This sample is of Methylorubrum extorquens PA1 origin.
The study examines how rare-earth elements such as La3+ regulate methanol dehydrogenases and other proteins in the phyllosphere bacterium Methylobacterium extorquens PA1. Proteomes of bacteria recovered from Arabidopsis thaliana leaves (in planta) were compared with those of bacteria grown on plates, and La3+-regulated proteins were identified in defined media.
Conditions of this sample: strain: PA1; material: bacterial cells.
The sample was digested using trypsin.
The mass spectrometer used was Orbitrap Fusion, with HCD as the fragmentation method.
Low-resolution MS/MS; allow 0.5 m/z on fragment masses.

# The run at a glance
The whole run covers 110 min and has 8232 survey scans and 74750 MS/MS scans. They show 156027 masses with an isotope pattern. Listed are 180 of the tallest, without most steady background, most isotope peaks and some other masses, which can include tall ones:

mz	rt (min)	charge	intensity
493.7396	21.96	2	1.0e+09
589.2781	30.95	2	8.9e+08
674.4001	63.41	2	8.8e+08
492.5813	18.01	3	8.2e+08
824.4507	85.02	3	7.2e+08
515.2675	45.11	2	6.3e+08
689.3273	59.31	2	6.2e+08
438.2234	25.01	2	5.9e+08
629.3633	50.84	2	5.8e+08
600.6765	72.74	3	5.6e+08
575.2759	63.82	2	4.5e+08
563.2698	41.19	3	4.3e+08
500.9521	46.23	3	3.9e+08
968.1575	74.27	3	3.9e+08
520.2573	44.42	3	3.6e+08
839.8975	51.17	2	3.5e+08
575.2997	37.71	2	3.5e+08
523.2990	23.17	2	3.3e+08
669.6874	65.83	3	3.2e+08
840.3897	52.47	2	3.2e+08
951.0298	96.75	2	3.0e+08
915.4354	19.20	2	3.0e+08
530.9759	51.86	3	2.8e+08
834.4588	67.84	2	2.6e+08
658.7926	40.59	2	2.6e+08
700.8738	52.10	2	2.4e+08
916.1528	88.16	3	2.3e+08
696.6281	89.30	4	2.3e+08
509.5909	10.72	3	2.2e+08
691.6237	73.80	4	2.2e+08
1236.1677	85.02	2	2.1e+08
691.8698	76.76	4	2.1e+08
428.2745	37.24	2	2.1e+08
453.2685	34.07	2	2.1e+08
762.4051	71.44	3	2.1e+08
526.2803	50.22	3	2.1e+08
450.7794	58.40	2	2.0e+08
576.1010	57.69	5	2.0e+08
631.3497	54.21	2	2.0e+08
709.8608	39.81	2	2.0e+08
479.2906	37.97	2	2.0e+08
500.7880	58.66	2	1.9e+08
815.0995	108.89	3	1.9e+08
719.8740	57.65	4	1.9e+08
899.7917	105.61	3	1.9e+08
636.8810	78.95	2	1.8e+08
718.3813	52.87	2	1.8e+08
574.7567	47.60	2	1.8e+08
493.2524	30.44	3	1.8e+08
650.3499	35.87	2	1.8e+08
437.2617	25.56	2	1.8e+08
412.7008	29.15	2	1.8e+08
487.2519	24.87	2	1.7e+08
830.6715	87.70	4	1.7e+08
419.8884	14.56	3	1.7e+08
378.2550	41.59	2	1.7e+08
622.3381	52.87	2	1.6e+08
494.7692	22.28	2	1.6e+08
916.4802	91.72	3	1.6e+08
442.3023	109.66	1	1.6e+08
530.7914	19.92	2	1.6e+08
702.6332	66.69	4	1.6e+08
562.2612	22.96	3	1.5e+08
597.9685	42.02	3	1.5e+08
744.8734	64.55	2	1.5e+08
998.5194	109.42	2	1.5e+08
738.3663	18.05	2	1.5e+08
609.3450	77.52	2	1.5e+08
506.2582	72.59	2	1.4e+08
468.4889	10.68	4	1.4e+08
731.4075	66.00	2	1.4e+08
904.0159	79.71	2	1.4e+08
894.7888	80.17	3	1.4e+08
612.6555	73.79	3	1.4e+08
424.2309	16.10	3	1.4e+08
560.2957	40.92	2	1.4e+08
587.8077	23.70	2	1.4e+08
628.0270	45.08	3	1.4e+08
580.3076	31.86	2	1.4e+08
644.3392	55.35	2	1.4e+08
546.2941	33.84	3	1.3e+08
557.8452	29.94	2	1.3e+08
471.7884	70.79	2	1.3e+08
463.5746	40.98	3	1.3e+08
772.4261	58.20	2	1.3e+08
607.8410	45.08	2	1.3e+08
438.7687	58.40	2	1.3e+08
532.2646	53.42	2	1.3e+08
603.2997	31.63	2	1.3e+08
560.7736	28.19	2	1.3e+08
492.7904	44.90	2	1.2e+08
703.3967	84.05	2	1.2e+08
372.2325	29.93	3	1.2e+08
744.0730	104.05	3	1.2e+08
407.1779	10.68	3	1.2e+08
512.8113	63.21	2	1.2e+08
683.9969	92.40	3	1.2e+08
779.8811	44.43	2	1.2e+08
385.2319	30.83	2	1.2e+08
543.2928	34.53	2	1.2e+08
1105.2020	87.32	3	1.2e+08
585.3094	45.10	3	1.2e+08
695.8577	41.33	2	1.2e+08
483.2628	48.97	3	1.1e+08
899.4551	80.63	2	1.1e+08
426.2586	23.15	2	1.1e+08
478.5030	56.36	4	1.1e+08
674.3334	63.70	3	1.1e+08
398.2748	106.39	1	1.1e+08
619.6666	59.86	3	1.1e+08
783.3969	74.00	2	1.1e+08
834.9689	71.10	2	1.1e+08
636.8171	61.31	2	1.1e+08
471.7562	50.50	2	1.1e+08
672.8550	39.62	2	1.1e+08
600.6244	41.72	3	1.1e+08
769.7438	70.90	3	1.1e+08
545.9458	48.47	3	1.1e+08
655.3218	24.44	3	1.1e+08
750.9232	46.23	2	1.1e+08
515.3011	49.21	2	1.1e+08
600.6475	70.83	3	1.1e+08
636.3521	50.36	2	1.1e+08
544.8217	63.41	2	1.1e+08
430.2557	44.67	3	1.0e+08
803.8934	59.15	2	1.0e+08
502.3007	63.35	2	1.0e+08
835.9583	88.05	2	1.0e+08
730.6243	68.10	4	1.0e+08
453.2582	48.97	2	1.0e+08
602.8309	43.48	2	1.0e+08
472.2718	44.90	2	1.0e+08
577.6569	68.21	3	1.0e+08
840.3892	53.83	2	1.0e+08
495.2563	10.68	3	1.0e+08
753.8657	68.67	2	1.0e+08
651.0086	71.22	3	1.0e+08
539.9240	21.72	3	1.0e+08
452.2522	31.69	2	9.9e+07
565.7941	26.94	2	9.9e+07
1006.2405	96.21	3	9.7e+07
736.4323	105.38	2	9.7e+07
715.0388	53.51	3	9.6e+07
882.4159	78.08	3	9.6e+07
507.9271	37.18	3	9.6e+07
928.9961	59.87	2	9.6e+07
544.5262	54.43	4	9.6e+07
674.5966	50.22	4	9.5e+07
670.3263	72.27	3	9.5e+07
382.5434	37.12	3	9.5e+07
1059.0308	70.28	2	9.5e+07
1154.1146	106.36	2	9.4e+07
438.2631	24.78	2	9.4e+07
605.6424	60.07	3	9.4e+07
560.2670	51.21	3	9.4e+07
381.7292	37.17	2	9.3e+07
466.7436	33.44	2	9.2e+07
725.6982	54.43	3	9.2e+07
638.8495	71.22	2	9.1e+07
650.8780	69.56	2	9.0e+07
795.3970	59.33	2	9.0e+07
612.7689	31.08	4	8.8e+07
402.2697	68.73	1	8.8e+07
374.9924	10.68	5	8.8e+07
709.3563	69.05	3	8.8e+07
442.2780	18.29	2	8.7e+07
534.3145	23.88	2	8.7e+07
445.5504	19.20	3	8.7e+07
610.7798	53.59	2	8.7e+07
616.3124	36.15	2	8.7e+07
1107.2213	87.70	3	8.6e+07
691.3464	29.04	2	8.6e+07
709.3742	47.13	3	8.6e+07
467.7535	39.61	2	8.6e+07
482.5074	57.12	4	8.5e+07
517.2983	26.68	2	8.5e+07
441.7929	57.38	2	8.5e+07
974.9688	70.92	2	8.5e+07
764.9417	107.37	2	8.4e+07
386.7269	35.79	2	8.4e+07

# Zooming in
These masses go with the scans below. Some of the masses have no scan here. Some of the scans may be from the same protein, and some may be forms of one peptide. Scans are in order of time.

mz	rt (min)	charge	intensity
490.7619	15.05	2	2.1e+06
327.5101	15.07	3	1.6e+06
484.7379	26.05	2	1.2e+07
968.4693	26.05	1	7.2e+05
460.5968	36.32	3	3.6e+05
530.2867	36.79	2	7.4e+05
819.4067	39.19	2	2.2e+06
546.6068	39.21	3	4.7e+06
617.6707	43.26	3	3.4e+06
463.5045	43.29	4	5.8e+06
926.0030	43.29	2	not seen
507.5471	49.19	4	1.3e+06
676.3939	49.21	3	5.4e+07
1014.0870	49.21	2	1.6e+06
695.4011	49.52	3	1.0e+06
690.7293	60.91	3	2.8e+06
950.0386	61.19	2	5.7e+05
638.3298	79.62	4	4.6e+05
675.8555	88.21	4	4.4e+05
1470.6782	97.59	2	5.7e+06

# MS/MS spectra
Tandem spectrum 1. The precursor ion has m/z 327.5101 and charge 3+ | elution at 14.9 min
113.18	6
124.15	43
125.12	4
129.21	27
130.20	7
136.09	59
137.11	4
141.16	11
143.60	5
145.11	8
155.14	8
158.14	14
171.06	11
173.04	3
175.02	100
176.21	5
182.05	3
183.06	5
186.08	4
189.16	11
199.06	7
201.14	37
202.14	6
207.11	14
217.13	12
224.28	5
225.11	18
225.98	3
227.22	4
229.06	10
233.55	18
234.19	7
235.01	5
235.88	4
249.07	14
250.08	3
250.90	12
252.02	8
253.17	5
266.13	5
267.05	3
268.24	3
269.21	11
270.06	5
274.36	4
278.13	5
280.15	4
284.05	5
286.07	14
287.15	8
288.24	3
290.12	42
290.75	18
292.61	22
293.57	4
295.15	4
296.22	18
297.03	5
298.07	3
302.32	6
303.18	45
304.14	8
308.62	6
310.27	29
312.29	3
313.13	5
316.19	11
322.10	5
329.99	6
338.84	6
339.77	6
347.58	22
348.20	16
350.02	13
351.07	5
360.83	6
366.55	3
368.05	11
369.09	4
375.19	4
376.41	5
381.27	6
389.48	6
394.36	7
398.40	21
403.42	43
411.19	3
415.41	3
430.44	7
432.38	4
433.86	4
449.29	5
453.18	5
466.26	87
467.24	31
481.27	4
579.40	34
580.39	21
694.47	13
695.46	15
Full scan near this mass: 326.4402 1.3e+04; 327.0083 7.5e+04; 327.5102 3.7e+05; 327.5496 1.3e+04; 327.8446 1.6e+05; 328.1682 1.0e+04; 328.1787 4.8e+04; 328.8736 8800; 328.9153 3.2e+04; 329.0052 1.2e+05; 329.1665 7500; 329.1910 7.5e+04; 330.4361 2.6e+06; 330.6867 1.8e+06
Likeliest peptide: NATDLYKR
Est. probability: 0.99
Alternatives: none
From: DUF305 domain-containing protein (BK022_13360, A0A1S1P4R1, Methylorubrum extorquens)
Fragment assignments: 136.09 imm. Y, 158.14 a2 or y1-NH3, 175.02 y1, 186.08 b2, 286.07 y2-NH3, 290.12 y4^2, 303.18 y2, 347.58 y5^2, 398.40 y6^2, 403.42 b7^2, 466.26 y3, 467.24 y3 M+1, 579.40 y4, 694.47 y5

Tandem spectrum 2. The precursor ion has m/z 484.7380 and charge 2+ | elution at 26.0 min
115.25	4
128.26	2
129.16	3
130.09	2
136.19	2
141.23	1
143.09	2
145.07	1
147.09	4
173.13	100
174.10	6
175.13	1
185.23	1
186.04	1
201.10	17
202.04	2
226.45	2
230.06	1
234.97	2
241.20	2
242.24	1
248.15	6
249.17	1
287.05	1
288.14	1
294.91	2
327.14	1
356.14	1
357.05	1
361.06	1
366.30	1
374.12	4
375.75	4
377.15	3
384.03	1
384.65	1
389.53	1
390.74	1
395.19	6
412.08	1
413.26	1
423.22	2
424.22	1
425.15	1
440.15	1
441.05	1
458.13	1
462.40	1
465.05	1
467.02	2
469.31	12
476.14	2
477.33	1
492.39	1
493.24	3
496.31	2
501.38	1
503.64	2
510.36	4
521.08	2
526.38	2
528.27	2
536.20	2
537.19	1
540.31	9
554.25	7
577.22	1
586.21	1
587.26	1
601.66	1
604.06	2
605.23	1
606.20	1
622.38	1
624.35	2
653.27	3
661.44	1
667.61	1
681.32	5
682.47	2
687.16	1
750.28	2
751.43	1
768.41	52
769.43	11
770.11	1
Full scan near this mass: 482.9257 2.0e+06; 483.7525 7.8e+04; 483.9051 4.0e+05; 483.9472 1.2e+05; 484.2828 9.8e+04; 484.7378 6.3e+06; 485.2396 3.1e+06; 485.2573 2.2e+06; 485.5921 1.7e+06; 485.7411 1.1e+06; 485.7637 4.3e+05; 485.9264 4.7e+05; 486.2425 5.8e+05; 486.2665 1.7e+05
Likeliest peptide: SLSGNDFTK
Est. probability: 0.99
Alternatives: none
From: DUF305 domain-containing protein (BK022_13360, A0A1S1P4R1, Methylorubrum extorquens)
Fragment assignments: 129.16 y1-H2O, 147.09 y1, 173.13 a2, 201.10 b2, 248.15 y2, 375.75 y7-H2O^2, 377.15 y3-H2O, 395.19 y3, 493.24 y4-NH3, 510.36 y4, 624.35 y5, 681.32 y6, 682.47 y6 M+1, 768.41 y7, 769.43 y7 M+1

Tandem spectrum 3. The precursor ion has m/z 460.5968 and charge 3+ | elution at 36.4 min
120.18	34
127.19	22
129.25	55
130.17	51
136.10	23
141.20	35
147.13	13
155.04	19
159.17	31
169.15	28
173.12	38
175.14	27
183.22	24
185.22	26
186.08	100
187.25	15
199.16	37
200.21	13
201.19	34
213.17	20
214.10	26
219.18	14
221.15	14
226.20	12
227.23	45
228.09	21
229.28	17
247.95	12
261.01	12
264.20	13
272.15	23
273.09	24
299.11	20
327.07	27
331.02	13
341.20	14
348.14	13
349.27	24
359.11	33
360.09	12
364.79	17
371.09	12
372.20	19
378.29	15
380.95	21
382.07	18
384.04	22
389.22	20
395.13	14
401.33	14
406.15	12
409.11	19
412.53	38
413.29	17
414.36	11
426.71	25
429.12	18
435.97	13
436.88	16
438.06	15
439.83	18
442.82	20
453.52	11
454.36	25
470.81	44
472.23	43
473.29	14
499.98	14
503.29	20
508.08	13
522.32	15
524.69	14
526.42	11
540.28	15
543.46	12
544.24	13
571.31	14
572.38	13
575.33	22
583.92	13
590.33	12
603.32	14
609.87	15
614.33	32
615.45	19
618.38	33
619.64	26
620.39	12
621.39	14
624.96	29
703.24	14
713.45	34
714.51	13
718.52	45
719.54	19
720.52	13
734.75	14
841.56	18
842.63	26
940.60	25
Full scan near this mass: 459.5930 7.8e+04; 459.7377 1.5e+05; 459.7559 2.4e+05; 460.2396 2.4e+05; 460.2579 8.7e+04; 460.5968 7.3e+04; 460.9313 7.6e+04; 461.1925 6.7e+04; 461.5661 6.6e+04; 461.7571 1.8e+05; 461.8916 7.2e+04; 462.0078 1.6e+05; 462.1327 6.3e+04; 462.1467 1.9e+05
Likeliest peptide: NVLIVQVSNHTR
Est. probability: 0.98
Alternatives: none
From: Dihydropteroate synthase (KEC54_10420, A0AAX3WK09, Methylorubrum extorquens)
Fragment assignments: 175.14 y1, 186.08 a2, 214.10 b2, 470.81 y8^2, 522.32 b5-NH3, 583.92 y10^2, 603.32 b11^2, 614.33 y5, 713.45 y6, 714.51 y6 M+1, 940.60 y8

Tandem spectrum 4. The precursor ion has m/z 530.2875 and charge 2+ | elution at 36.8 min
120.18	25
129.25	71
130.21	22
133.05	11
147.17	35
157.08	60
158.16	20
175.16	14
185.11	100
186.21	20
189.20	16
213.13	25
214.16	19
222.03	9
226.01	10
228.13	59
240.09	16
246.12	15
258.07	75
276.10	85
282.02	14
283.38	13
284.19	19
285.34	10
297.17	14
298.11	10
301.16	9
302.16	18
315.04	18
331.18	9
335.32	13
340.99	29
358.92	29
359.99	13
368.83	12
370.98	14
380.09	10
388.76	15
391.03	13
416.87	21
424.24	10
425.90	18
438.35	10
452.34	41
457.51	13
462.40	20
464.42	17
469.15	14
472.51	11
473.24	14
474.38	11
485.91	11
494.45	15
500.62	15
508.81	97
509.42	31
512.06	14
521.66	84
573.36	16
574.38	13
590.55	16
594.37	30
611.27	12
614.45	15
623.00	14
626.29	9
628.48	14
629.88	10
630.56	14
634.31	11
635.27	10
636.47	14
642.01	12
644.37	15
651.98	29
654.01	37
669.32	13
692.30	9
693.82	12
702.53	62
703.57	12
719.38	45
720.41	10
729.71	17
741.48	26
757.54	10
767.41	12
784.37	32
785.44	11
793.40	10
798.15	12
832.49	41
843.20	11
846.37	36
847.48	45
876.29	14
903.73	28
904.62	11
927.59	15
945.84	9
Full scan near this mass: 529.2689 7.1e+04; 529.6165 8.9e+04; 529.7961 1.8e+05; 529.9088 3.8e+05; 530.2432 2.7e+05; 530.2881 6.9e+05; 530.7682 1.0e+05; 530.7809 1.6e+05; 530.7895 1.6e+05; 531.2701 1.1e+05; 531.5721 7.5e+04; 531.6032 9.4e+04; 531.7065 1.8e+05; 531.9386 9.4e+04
Likeliest peptide: (+43.01)-LALEKADEK
Est. probability: 0.85
Alternatives: none
From: DUF305 domain-containing protein (BK022_13360, A0A1S1P4R1, Methylorubrum extorquens)
Fragment assignments: 129.25 a1 or y1-H2O, 147.17 y1, 157.08 b1, 228.13 b2, 276.10 y2, 391.03 y3, 452.34 y8^2 or b4-H2O, 462.40 y4, 521.66 prec-H2O^2, 669.32 b6, 719.38 y6, 720.41 y6 M+1, 767.41 b7-NH3, 784.37 b7, 785.44 b7 M+1, 832.49 y7

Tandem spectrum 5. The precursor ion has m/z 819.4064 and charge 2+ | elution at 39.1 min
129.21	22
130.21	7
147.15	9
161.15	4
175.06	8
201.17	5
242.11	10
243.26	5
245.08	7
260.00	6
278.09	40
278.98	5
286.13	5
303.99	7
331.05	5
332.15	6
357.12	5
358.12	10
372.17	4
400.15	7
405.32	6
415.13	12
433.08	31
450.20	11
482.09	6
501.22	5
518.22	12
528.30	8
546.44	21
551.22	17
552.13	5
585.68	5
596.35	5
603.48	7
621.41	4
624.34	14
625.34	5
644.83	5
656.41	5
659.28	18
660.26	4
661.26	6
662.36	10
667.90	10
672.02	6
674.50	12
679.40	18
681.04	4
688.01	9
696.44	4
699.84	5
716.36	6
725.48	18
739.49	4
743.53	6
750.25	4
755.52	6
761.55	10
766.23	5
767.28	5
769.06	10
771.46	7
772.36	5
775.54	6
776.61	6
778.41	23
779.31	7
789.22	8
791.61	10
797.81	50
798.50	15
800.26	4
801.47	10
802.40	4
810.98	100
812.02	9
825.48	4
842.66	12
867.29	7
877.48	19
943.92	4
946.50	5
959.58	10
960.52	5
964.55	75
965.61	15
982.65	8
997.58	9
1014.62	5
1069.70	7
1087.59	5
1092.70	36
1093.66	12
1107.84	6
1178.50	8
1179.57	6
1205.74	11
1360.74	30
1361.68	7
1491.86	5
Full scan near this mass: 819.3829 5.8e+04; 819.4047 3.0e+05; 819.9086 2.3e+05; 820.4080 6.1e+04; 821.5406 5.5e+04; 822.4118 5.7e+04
Likeliest peptide: TSDELKSVVQTGDMK
Est. probability: 0.99
Alternatives: none
From: DUF305 domain-containing protein (BK022_13360, A0A1S1P4R1, Methylorubrum extorquens)
Fragment assignments: 129.21 y1-H2O, 147.15 y1, 161.15 a2, 278.09 y2, 286.13 b3-H2O, 405.32 a4, 415.13 b4-H2O, 433.08 b4, 450.20 y4, 518.22 a5, 528.30 b5-H2O, 546.44 b5, 551.22 y5, 552.13 y5 M+1, 603.48 y11^2, 656.41 b6-H2O, 662.36 y6-NH3, 667.90 y12^2, 674.50 b6, 679.40 y6, 725.48 y13^2, 743.53 b7-H2O, 761.55 b7, 769.06 y14^2, 778.41 y7, 779.31 y7 M+1, 842.66 b8-H2O, 877.48 y8, 946.50 y9-H2O, 959.58 b9, 960.52 b9 M+1, 964.55 y9, 965.61 y9 M+1, 1069.70 b10-H2O, 1087.59 b10, 1092.70 y10, 1093.66 y10 M+1, 1205.74 y11, 1360.74 b13, 1361.68 b13 M+1, 1491.86 b14

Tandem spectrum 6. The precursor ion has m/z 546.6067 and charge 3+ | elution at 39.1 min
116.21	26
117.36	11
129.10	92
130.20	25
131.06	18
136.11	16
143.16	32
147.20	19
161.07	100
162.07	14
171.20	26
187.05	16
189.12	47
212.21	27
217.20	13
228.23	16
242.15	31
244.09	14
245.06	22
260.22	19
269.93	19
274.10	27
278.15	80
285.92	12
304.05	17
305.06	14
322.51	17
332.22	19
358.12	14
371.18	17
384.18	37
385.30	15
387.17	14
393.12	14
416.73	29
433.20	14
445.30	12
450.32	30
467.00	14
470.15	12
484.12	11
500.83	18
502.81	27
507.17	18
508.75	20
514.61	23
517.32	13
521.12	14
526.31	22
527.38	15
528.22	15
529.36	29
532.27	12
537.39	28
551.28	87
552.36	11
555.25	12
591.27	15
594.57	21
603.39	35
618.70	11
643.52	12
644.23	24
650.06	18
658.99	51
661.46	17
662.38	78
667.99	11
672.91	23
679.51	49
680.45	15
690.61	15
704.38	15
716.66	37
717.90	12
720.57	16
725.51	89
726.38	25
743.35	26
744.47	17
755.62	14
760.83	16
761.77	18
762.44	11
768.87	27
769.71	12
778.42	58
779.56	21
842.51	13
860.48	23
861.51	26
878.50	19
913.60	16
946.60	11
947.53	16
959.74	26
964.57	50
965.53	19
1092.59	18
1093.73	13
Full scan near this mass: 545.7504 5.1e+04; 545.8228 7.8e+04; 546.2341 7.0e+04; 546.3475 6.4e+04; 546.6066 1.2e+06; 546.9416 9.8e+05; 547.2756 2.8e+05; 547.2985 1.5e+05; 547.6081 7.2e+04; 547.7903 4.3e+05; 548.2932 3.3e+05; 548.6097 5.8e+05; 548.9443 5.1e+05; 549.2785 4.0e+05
The same neutral mass as scan 5, at another charge and at about the same time. Shared peaks include that scan's y6, y7, y9, y10, y11^2, y12^2, y13^2 and y14^2.
Likeliest peptide: TSDELKSVVQTGDMK
Est. probability: 0.99
Alternatives: none
From: DUF305 domain-containing protein (BK022_13360, A0A1S1P4R1, Methylorubrum extorquens)
Fragment assignments: 129.10 y1-H2O, 147.20 y1, 161.07 a2, 189.12 b2, 260.22 y2-H2O, 278.15 y2, 433.20 b4, 450.32 y4, 528.22 b5-H2O, 551.28 y5, 552.36 y5 M+1, 603.39 y11^2, 667.99 y12^2, 679.51 y6, 680.45 y6 M+1, 725.51 y13^2, 743.35 b7-H2O, 768.87 y14^2, 778.42 y7, 779.56 y7 M+1, 842.51 b8-H2O, 860.48 b8, 964.57 y9, 965.53 y9 M+1, 1092.59 y10, 1093.73 y10 M+1

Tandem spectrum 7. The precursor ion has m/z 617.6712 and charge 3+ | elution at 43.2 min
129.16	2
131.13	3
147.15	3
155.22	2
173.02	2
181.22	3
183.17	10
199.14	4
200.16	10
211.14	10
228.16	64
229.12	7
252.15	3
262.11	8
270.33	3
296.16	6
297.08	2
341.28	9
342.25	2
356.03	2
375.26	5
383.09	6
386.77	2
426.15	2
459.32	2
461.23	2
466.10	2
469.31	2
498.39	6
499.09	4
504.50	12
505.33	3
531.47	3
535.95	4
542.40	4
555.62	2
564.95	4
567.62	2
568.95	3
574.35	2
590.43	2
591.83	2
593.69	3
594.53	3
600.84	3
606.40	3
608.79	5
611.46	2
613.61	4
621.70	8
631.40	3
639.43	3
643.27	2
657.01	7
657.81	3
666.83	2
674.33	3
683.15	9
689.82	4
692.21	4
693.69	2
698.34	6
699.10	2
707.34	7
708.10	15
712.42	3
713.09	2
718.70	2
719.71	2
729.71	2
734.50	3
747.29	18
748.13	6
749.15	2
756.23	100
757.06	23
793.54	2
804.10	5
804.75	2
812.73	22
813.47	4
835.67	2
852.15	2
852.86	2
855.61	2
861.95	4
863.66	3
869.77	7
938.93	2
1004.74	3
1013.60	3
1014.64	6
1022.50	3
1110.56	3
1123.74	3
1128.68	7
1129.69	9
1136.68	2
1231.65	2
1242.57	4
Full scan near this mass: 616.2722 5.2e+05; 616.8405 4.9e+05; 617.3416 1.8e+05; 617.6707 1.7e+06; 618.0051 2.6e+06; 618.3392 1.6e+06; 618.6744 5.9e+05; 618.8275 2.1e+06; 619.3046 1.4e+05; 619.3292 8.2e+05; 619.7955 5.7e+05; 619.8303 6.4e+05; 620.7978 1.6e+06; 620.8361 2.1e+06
Likeliest peptide: LNLPTALDSAHQSKLDK
Est. probability: 0.99
Alternatives: none
From: DUF305 domain-containing protein (BK022_13360, A0A1S1P4R1, Methylorubrum extorquens)
Fragment assignments: 147.15 y1, 200.16 a2, 211.14 b2-NH3, 228.16 b2, 262.11 y2, 341.28 b3, 375.26 y3, 504.50 y14^3, 564.95 y10^2, 590.43 y5, 621.70 y11^2, 631.40 b12^2, 657.01 y12^2, 747.29 y14-H2O^2 or y14-NH3^2, 756.23 y14^2, 812.73 y15^2, 1013.60 y9, 1128.68 y10

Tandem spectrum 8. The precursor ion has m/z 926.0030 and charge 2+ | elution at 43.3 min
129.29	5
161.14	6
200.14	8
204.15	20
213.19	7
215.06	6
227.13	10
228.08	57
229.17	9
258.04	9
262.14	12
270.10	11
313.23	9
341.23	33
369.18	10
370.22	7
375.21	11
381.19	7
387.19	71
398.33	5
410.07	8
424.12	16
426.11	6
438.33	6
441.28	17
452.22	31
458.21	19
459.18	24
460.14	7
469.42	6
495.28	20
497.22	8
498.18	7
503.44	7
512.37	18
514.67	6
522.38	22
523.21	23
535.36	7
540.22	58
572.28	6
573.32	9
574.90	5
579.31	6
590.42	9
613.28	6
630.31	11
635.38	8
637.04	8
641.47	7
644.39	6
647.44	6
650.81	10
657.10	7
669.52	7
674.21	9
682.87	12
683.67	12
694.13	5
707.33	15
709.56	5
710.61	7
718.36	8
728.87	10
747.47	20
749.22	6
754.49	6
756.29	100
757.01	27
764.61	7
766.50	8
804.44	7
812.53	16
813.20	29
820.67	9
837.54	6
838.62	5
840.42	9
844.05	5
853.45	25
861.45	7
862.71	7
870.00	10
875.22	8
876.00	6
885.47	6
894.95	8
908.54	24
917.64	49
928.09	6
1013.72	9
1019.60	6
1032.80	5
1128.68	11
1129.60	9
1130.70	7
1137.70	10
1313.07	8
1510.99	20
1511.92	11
Same neutral mass as scan 7, at another charge and at about the same time. The peaks in common include scan 7's y2, y3, y5, y9, y10, y12^2, y14^2 and y15^2.
Likeliest peptide: LNLPTALDSAHQSKLDK
Est. probability: 0.99
Alternatives: none
From: DUF305 domain-containing protein (BK022_13360, A0A1S1P4R1, Methylorubrum extorquens)
Fragment assignments: 200.14 a2, 228.08 b2, 262.14 y2, 313.23 a3, 341.23 b3, 375.21 y3, 438.33 b4, 503.44 y4, 522.38 b5-NH3, 572.28 y5-H2O, 573.32 y5-NH3, 590.42 y5, 657.10 y12^2, 707.33 y13^2, 718.36 y6, 756.29 y14^2, 812.53 y15^2, 837.54 y7-H2O, 908.54 b9-NH3 or y8-H2O, 1013.72 y9, 1128.68 y10, 1129.60 y10 M+1, 1510.99 y14, 1511.92 y14 M+1

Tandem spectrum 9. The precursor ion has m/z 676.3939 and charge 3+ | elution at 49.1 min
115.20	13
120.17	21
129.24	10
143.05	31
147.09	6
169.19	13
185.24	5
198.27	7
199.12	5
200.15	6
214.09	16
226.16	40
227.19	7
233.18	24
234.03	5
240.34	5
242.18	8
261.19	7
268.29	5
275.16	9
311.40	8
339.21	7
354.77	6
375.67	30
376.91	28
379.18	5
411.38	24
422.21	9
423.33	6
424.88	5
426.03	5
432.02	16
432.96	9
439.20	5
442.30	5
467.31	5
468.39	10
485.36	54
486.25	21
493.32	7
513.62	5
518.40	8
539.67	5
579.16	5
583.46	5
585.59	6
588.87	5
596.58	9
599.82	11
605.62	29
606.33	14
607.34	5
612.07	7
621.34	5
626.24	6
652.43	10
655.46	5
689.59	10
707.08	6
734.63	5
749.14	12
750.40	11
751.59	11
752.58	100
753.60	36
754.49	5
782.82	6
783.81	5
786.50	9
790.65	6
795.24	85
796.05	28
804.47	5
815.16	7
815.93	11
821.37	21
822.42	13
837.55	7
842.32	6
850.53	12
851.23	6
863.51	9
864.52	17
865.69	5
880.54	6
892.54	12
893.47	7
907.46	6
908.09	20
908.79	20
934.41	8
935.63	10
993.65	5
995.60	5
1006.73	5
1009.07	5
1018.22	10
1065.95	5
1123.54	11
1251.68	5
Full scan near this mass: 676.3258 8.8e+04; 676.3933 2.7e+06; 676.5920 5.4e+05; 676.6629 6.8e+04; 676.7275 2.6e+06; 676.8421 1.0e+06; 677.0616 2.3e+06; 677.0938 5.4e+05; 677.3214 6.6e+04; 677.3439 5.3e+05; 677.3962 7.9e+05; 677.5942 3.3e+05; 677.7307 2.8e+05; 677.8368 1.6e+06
Likeliest peptide: AAAPQPVAQEALQPAVPIKK
Est. probability: 0.99
Alternatives: none
From: Transcriptional regulatory protein mucR (mucR, A0A2N9AZ28, Methylorubrum extorquens)
Fragment assignments: 115.20 a2, 143.05 b2, 147.09 y1, 214.09 b3, 275.16 y2, 422.21 b5-NH3, 439.20 b5, 467.31 y4-H2O, 468.39 y4-NH3, 485.36 y4, 486.25 y4 M+1, 605.62 y17^3, 655.46 y6, 752.58 y7, 753.60 y7 M+1, 795.24 y15^2, 863.51 y8-NH3, 880.54 y8, 907.46 y17^2, 993.65 y9

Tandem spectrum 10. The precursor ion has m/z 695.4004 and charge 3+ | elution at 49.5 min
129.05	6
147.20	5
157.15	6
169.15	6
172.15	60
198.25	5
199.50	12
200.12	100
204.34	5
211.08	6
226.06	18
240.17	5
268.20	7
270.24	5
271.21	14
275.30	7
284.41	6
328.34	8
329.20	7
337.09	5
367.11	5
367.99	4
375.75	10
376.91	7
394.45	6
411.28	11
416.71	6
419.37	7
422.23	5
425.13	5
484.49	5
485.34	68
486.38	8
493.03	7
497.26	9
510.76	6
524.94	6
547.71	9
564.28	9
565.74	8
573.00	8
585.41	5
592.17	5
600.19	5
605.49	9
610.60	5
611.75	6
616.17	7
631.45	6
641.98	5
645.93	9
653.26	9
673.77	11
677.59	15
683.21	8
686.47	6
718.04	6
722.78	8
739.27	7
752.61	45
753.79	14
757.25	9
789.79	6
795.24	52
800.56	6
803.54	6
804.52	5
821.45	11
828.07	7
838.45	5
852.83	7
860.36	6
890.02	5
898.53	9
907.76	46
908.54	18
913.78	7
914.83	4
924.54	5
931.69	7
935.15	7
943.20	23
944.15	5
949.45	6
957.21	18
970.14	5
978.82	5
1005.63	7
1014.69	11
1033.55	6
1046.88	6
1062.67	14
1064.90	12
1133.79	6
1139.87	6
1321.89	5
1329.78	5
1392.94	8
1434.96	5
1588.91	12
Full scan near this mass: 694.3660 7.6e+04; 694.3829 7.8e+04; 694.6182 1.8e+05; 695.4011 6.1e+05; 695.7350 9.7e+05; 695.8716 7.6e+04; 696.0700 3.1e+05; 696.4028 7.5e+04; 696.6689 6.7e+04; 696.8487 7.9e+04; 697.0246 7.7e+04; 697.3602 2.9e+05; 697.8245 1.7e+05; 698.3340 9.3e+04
Against scan 9, the neutral mass is about 57.02 Da heavier. The peaks in common include scan 9's y1, y2, y4, y7, y15^2, y17^2 and y17^3. Moved by the same mass: that scan's b2 to 200.12, b3 to 271.21.
Likeliest peptide: (+57.02)-AAAPQPVAQEALQPAVPIKK
Est. probability: 0.85
Alternatives: none
From: Transcriptional regulatory protein mucR (mucR, A0A2N9AZ28, Methylorubrum extorquens)
Fragment assignments: 147.20 y1, 172.15 a2, 200.12 b2, 271.21 b3, 275.30 y2, 328.34 y6^2, 485.34 y4, 486.38 y4 M+1, 497.26 y9^2, 510.76 b10^2, 605.49 y17^3, 752.61 y7, 753.79 y7 M+1, 795.24 y15^2, 800.56 b16^2, 898.53 y17-H2O^2, 907.76 y17^2, 943.20 y18^2, 978.82 y19^2, 1064.90 y10, 1321.89 y12, 1392.94 y13, 1588.91 y15

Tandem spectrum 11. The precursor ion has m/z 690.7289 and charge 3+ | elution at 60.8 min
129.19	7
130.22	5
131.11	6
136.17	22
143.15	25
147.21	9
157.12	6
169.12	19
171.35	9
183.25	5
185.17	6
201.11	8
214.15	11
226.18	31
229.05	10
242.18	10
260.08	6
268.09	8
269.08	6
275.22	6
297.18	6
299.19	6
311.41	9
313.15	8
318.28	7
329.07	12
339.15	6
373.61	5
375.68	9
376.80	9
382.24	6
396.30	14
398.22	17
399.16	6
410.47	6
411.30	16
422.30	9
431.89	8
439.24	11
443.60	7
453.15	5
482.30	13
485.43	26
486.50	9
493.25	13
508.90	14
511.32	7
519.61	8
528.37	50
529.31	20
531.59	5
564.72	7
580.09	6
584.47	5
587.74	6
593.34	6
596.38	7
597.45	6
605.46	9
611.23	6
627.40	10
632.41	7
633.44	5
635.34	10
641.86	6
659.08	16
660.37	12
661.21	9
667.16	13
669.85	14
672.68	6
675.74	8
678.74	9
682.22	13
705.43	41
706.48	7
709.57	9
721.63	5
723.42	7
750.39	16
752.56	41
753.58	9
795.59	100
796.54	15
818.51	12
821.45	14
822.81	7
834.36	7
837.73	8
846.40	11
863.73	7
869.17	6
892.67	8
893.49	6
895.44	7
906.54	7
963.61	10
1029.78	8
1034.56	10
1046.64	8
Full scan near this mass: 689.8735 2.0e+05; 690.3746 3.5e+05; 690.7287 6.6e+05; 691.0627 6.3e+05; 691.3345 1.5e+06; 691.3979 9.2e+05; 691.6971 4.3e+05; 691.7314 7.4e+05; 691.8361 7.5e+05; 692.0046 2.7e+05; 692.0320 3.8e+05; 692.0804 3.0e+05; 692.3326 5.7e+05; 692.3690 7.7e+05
Compared with scan 9, the neutral mass is about 43.01 Da heavier. Recurring here: that scan's b2, b3, b5 and y1. Shifted by that mass: scan 9's y2 to 318.28, y4 to 528.37, y7 to 795.59.
Likeliest peptide: AAAPQPVAQEALQPAVPIK(+43.01)K
Est. probability: 0.90
Alternatives: none
From: Transcriptional regulatory protein mucR (mucR, A0A2N9AZ28, Methylorubrum extorquens)
Fragment assignments: 129.19 y1-H2O, 143.15 b2, 147.21 y1, 214.15 b3, 311.41 b4, 318.28 y2, 411.30 a5, 422.30 b5-NH3, 439.24 b5, 482.30 b10^2, 508.90 b11-H2O^2, 528.37 y4, 529.31 y4 M+1, 627.40 y5, 635.34 b7, 795.59 y7, 796.54 y7 M+1, 834.36 b9, 963.61 b10, 1034.56 b11

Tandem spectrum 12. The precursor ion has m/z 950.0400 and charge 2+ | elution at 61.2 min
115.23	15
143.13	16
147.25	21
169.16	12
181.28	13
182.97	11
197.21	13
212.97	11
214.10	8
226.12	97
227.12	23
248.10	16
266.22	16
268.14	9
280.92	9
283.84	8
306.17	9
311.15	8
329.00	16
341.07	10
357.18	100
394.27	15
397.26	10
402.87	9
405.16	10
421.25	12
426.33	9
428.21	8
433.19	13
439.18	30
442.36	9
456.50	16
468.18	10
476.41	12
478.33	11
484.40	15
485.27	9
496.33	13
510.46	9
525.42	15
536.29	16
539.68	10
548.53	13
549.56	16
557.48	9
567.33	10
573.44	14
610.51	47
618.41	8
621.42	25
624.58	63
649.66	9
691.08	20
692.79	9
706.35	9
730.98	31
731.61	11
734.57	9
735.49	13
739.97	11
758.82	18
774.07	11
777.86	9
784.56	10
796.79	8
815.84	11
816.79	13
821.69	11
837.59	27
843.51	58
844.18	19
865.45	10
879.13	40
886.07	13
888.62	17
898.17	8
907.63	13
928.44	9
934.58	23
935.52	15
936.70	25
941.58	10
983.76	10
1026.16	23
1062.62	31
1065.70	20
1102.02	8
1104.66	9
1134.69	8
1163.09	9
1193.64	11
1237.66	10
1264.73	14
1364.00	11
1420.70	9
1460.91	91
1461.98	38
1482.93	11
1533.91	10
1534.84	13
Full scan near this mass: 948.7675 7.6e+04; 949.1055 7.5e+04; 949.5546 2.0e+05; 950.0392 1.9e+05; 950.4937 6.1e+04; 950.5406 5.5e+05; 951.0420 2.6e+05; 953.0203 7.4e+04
Compared with scan 9, the neutral mass is about 128.09 Da lighter. Shared peaks include that scan's b2, b5 and y1. Shifted by that mass, divided by the ion's charge: that scan's y4 to 357.18 (y3 here), y7 to 624.58 (y6 here), y9 to 865.45 (y8 here), y15^2 to 730.98 (y14^2 here), y17^2 to 843.51 (y16^2 here).
Likeliest peptide: AAAPQPVAQEALQPAVPIK
Est. probability: 0.99
Alternatives: none
From: Transcriptional regulatory protein mucR (mucR, A0A2N9AZ28, Methylorubrum extorquens)
Fragment assignments: 115.23 a2, 143.13 b2, 147.25 y1, 311.15 b4, 357.18 y3, 421.25 b5-H2O, 439.18 b5, 456.50 y4, 510.46 y5-NH3, 536.29 b6, 618.41 b7-NH3, 624.58 y6, 706.35 b8, 730.98 y14^2, 734.57 y7-H2O, 735.49 y7-NH3, 843.51 y16^2, 865.45 y8, 879.13 y17^2, 936.70 y9, 1065.70 y10, 1193.64 y11, 1264.73 y12, 1364.00 y13, 1460.91 y14, 1461.98 y14 M+1

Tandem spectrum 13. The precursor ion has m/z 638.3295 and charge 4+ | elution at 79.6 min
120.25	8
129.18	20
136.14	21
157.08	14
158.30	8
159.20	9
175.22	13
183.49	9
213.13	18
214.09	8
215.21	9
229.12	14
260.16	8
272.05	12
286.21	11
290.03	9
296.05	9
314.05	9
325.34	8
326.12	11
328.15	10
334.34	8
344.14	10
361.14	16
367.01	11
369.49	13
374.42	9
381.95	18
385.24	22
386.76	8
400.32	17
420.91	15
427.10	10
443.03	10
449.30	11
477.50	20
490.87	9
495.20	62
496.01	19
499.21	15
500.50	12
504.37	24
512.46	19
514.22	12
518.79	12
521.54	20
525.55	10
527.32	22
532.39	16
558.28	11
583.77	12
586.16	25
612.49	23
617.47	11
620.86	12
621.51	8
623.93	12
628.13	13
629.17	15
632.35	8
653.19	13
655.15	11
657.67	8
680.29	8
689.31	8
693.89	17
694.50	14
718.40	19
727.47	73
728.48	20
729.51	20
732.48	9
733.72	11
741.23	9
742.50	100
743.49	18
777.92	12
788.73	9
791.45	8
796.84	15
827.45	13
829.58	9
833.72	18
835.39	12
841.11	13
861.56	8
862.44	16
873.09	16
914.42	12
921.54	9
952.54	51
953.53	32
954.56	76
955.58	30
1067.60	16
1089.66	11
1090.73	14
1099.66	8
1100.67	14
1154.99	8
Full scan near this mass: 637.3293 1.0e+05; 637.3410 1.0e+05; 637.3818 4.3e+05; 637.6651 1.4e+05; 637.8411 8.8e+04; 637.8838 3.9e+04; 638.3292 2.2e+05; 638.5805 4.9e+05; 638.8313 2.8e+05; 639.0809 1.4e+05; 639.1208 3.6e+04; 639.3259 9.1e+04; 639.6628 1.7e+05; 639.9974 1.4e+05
Likeliest peptide: RGADVIDLGGLPDTAFPHLEDSVR
Est. probability: 0.99
Alternatives: none
From: Dihydropteroate synthase (KEC54_10420, A0AAX3WK09, Methylorubrum extorquens)
Fragment assignments: 120.25 imm. F, 129.18 a1, 175.22 y1, 400.32 b4, 420.91 b8^2, 449.30 b9^2, 495.20 y13^3, 693.89 y12^2, 718.40 y6, 727.47 b7, 728.48 b7 M+1, 742.50 y13^2, 827.45 y15^2, 952.54 y8, 953.53 y8 M+1, 954.56 b10, 955.58 b10 M+1, 1067.60 b11, 1099.66 y9

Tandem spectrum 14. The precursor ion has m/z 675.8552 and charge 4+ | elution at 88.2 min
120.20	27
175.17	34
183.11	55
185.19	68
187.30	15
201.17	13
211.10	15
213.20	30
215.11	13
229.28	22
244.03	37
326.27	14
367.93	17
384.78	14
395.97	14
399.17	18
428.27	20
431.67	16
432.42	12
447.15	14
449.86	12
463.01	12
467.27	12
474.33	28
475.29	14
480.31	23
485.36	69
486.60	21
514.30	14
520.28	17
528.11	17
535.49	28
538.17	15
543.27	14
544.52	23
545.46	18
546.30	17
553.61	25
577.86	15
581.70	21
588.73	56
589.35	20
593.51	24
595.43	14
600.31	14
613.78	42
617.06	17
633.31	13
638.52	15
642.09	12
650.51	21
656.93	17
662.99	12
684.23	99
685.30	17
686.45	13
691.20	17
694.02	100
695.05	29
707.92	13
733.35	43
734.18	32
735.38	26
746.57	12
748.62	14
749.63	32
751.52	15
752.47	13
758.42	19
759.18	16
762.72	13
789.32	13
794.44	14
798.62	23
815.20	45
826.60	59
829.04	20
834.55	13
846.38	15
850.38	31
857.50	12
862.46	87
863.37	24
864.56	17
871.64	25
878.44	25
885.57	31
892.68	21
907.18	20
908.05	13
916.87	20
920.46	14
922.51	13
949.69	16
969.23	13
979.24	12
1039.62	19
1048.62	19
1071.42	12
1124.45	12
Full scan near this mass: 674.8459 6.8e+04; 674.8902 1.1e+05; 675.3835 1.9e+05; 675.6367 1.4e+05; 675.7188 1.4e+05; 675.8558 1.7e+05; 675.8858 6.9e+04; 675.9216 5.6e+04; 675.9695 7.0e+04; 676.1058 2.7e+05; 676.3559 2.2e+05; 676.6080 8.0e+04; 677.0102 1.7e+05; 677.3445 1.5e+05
Likeliest peptide: AGRPYMADPILEPIHFGFVDSIVR
Est. probability: 0.99
Alternatives: none
From: Dihydropteroate synthase (KEC54_10420, A0AAX3WK09, Methylorubrum extorquens)
Fragment assignments: 120.20 imm. F, 175.17 y1, 474.33 y4, 480.31 b9^2, 589.35 y5, 593.51 b11^2, 613.78 y16^3, 694.02 y12^2, 758.42 y13^2, 815.20 y14^2, 862.46 b8, 863.37 b8 M+1, 871.64 y15^2, 892.68 y8, 1039.62 y9

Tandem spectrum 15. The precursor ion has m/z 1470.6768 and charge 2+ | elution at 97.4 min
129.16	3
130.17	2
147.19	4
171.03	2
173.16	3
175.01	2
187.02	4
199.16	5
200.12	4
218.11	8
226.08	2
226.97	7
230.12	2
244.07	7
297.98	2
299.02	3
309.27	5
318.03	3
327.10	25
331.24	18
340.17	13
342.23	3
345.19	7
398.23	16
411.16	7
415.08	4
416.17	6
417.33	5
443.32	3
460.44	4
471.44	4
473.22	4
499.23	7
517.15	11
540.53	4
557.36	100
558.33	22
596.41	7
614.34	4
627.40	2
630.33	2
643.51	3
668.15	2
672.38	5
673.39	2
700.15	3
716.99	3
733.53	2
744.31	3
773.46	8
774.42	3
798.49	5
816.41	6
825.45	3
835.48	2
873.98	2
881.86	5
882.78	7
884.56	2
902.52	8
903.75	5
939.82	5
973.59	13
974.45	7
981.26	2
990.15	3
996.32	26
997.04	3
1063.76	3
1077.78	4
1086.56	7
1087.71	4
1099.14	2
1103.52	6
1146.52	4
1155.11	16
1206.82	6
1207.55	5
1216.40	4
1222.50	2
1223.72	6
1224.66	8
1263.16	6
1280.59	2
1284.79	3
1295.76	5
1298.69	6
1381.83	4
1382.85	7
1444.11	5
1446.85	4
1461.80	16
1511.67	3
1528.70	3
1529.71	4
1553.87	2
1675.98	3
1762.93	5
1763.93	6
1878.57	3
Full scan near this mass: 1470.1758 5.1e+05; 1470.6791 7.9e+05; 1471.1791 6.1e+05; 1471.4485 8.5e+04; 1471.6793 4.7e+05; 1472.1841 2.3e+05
Likeliest peptide: not identified

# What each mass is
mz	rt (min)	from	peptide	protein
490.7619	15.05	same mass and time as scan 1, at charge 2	NATDLYKR	DUF305 domain-containing protein (A0A1S1P4R1)
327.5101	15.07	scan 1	NATDLYKR	DUF305 domain-containing protein (A0A1S1P4R1)
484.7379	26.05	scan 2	SLSGNDFTK	DUF305 domain-containing protein (A0A1S1P4R1)
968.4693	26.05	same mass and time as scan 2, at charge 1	SLSGNDFTK	DUF305 domain-containing protein (A0A1S1P4R1)
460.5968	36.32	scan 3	NVLIVQVSNHTR	Dihydropteroate synthase (A0AAX3WK09)
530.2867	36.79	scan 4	(+43.01)-LALEKADEK	DUF305 domain-containing protein (A0A1S1P4R1)
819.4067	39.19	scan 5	TSDELKSVVQTGDMK	DUF305 domain-containing protein (A0A1S1P4R1)
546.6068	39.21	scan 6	TSDELKSVVQTGDMK	DUF305 domain-containing protein (A0A1S1P4R1)
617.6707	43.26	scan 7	LNLPTALDSAHQSKLDK	DUF305 domain-containing protein (A0A1S1P4R1)
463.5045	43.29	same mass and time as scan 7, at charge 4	LNLPTALDSAHQSKLDK	DUF305 domain-containing protein (A0A1S1P4R1)
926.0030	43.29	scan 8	LNLPTALDSAHQSKLDK	DUF305 domain-containing protein (A0A1S1P4R1)
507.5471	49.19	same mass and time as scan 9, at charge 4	AAAPQPVAQEALQPAVPIKK	mucR
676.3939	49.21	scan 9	AAAPQPVAQEALQPAVPIKK	mucR
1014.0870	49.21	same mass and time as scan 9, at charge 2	AAAPQPVAQEALQPAVPIKK	mucR
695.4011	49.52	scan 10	(+57.02)-AAAPQPVAQEALQPAVPIKK	mucR
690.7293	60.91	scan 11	AAAPQPVAQEALQPAVPIK(+43.01)K	mucR
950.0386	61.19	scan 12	AAAPQPVAQEALQPAVPIK	mucR
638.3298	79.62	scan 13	RGADVIDLGGLPDTAFPHLEDSVR	Dihydropteroate synthase (A0AAX3WK09)
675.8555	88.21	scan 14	AGRPYMADPILEPIHFGFVDSIVR	Dihydropteroate synthase (A0AAX3WK09)
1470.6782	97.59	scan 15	no label	-

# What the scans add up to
- Scans 1, 2, 4, 5, 6, 7 and 8: 5 peptides of DUF305 domain-containing protein (BK022_13360, A0A1S1P4R1, Methylorubrum extorquens). These scans cover residues 62-70, 85-116, 119-127 and 139-146 of its 181 residues.
- Scans 3, 13 and 14: 3 peptides of Dihydropteroate synthase (KEC54_10420, A0AAX3WK09, Methylorubrum extorquens). These scans cover residues 140-163, 234-257 and 303-314 of its 527 residues.
- Scans 9, 10, 11 and 12: 2 peptides of Transcriptional regulatory protein mucR (mucR, A0A2N9AZ28, Methylorubrum extorquens). These scans cover residues 60-79 of its 154 residues.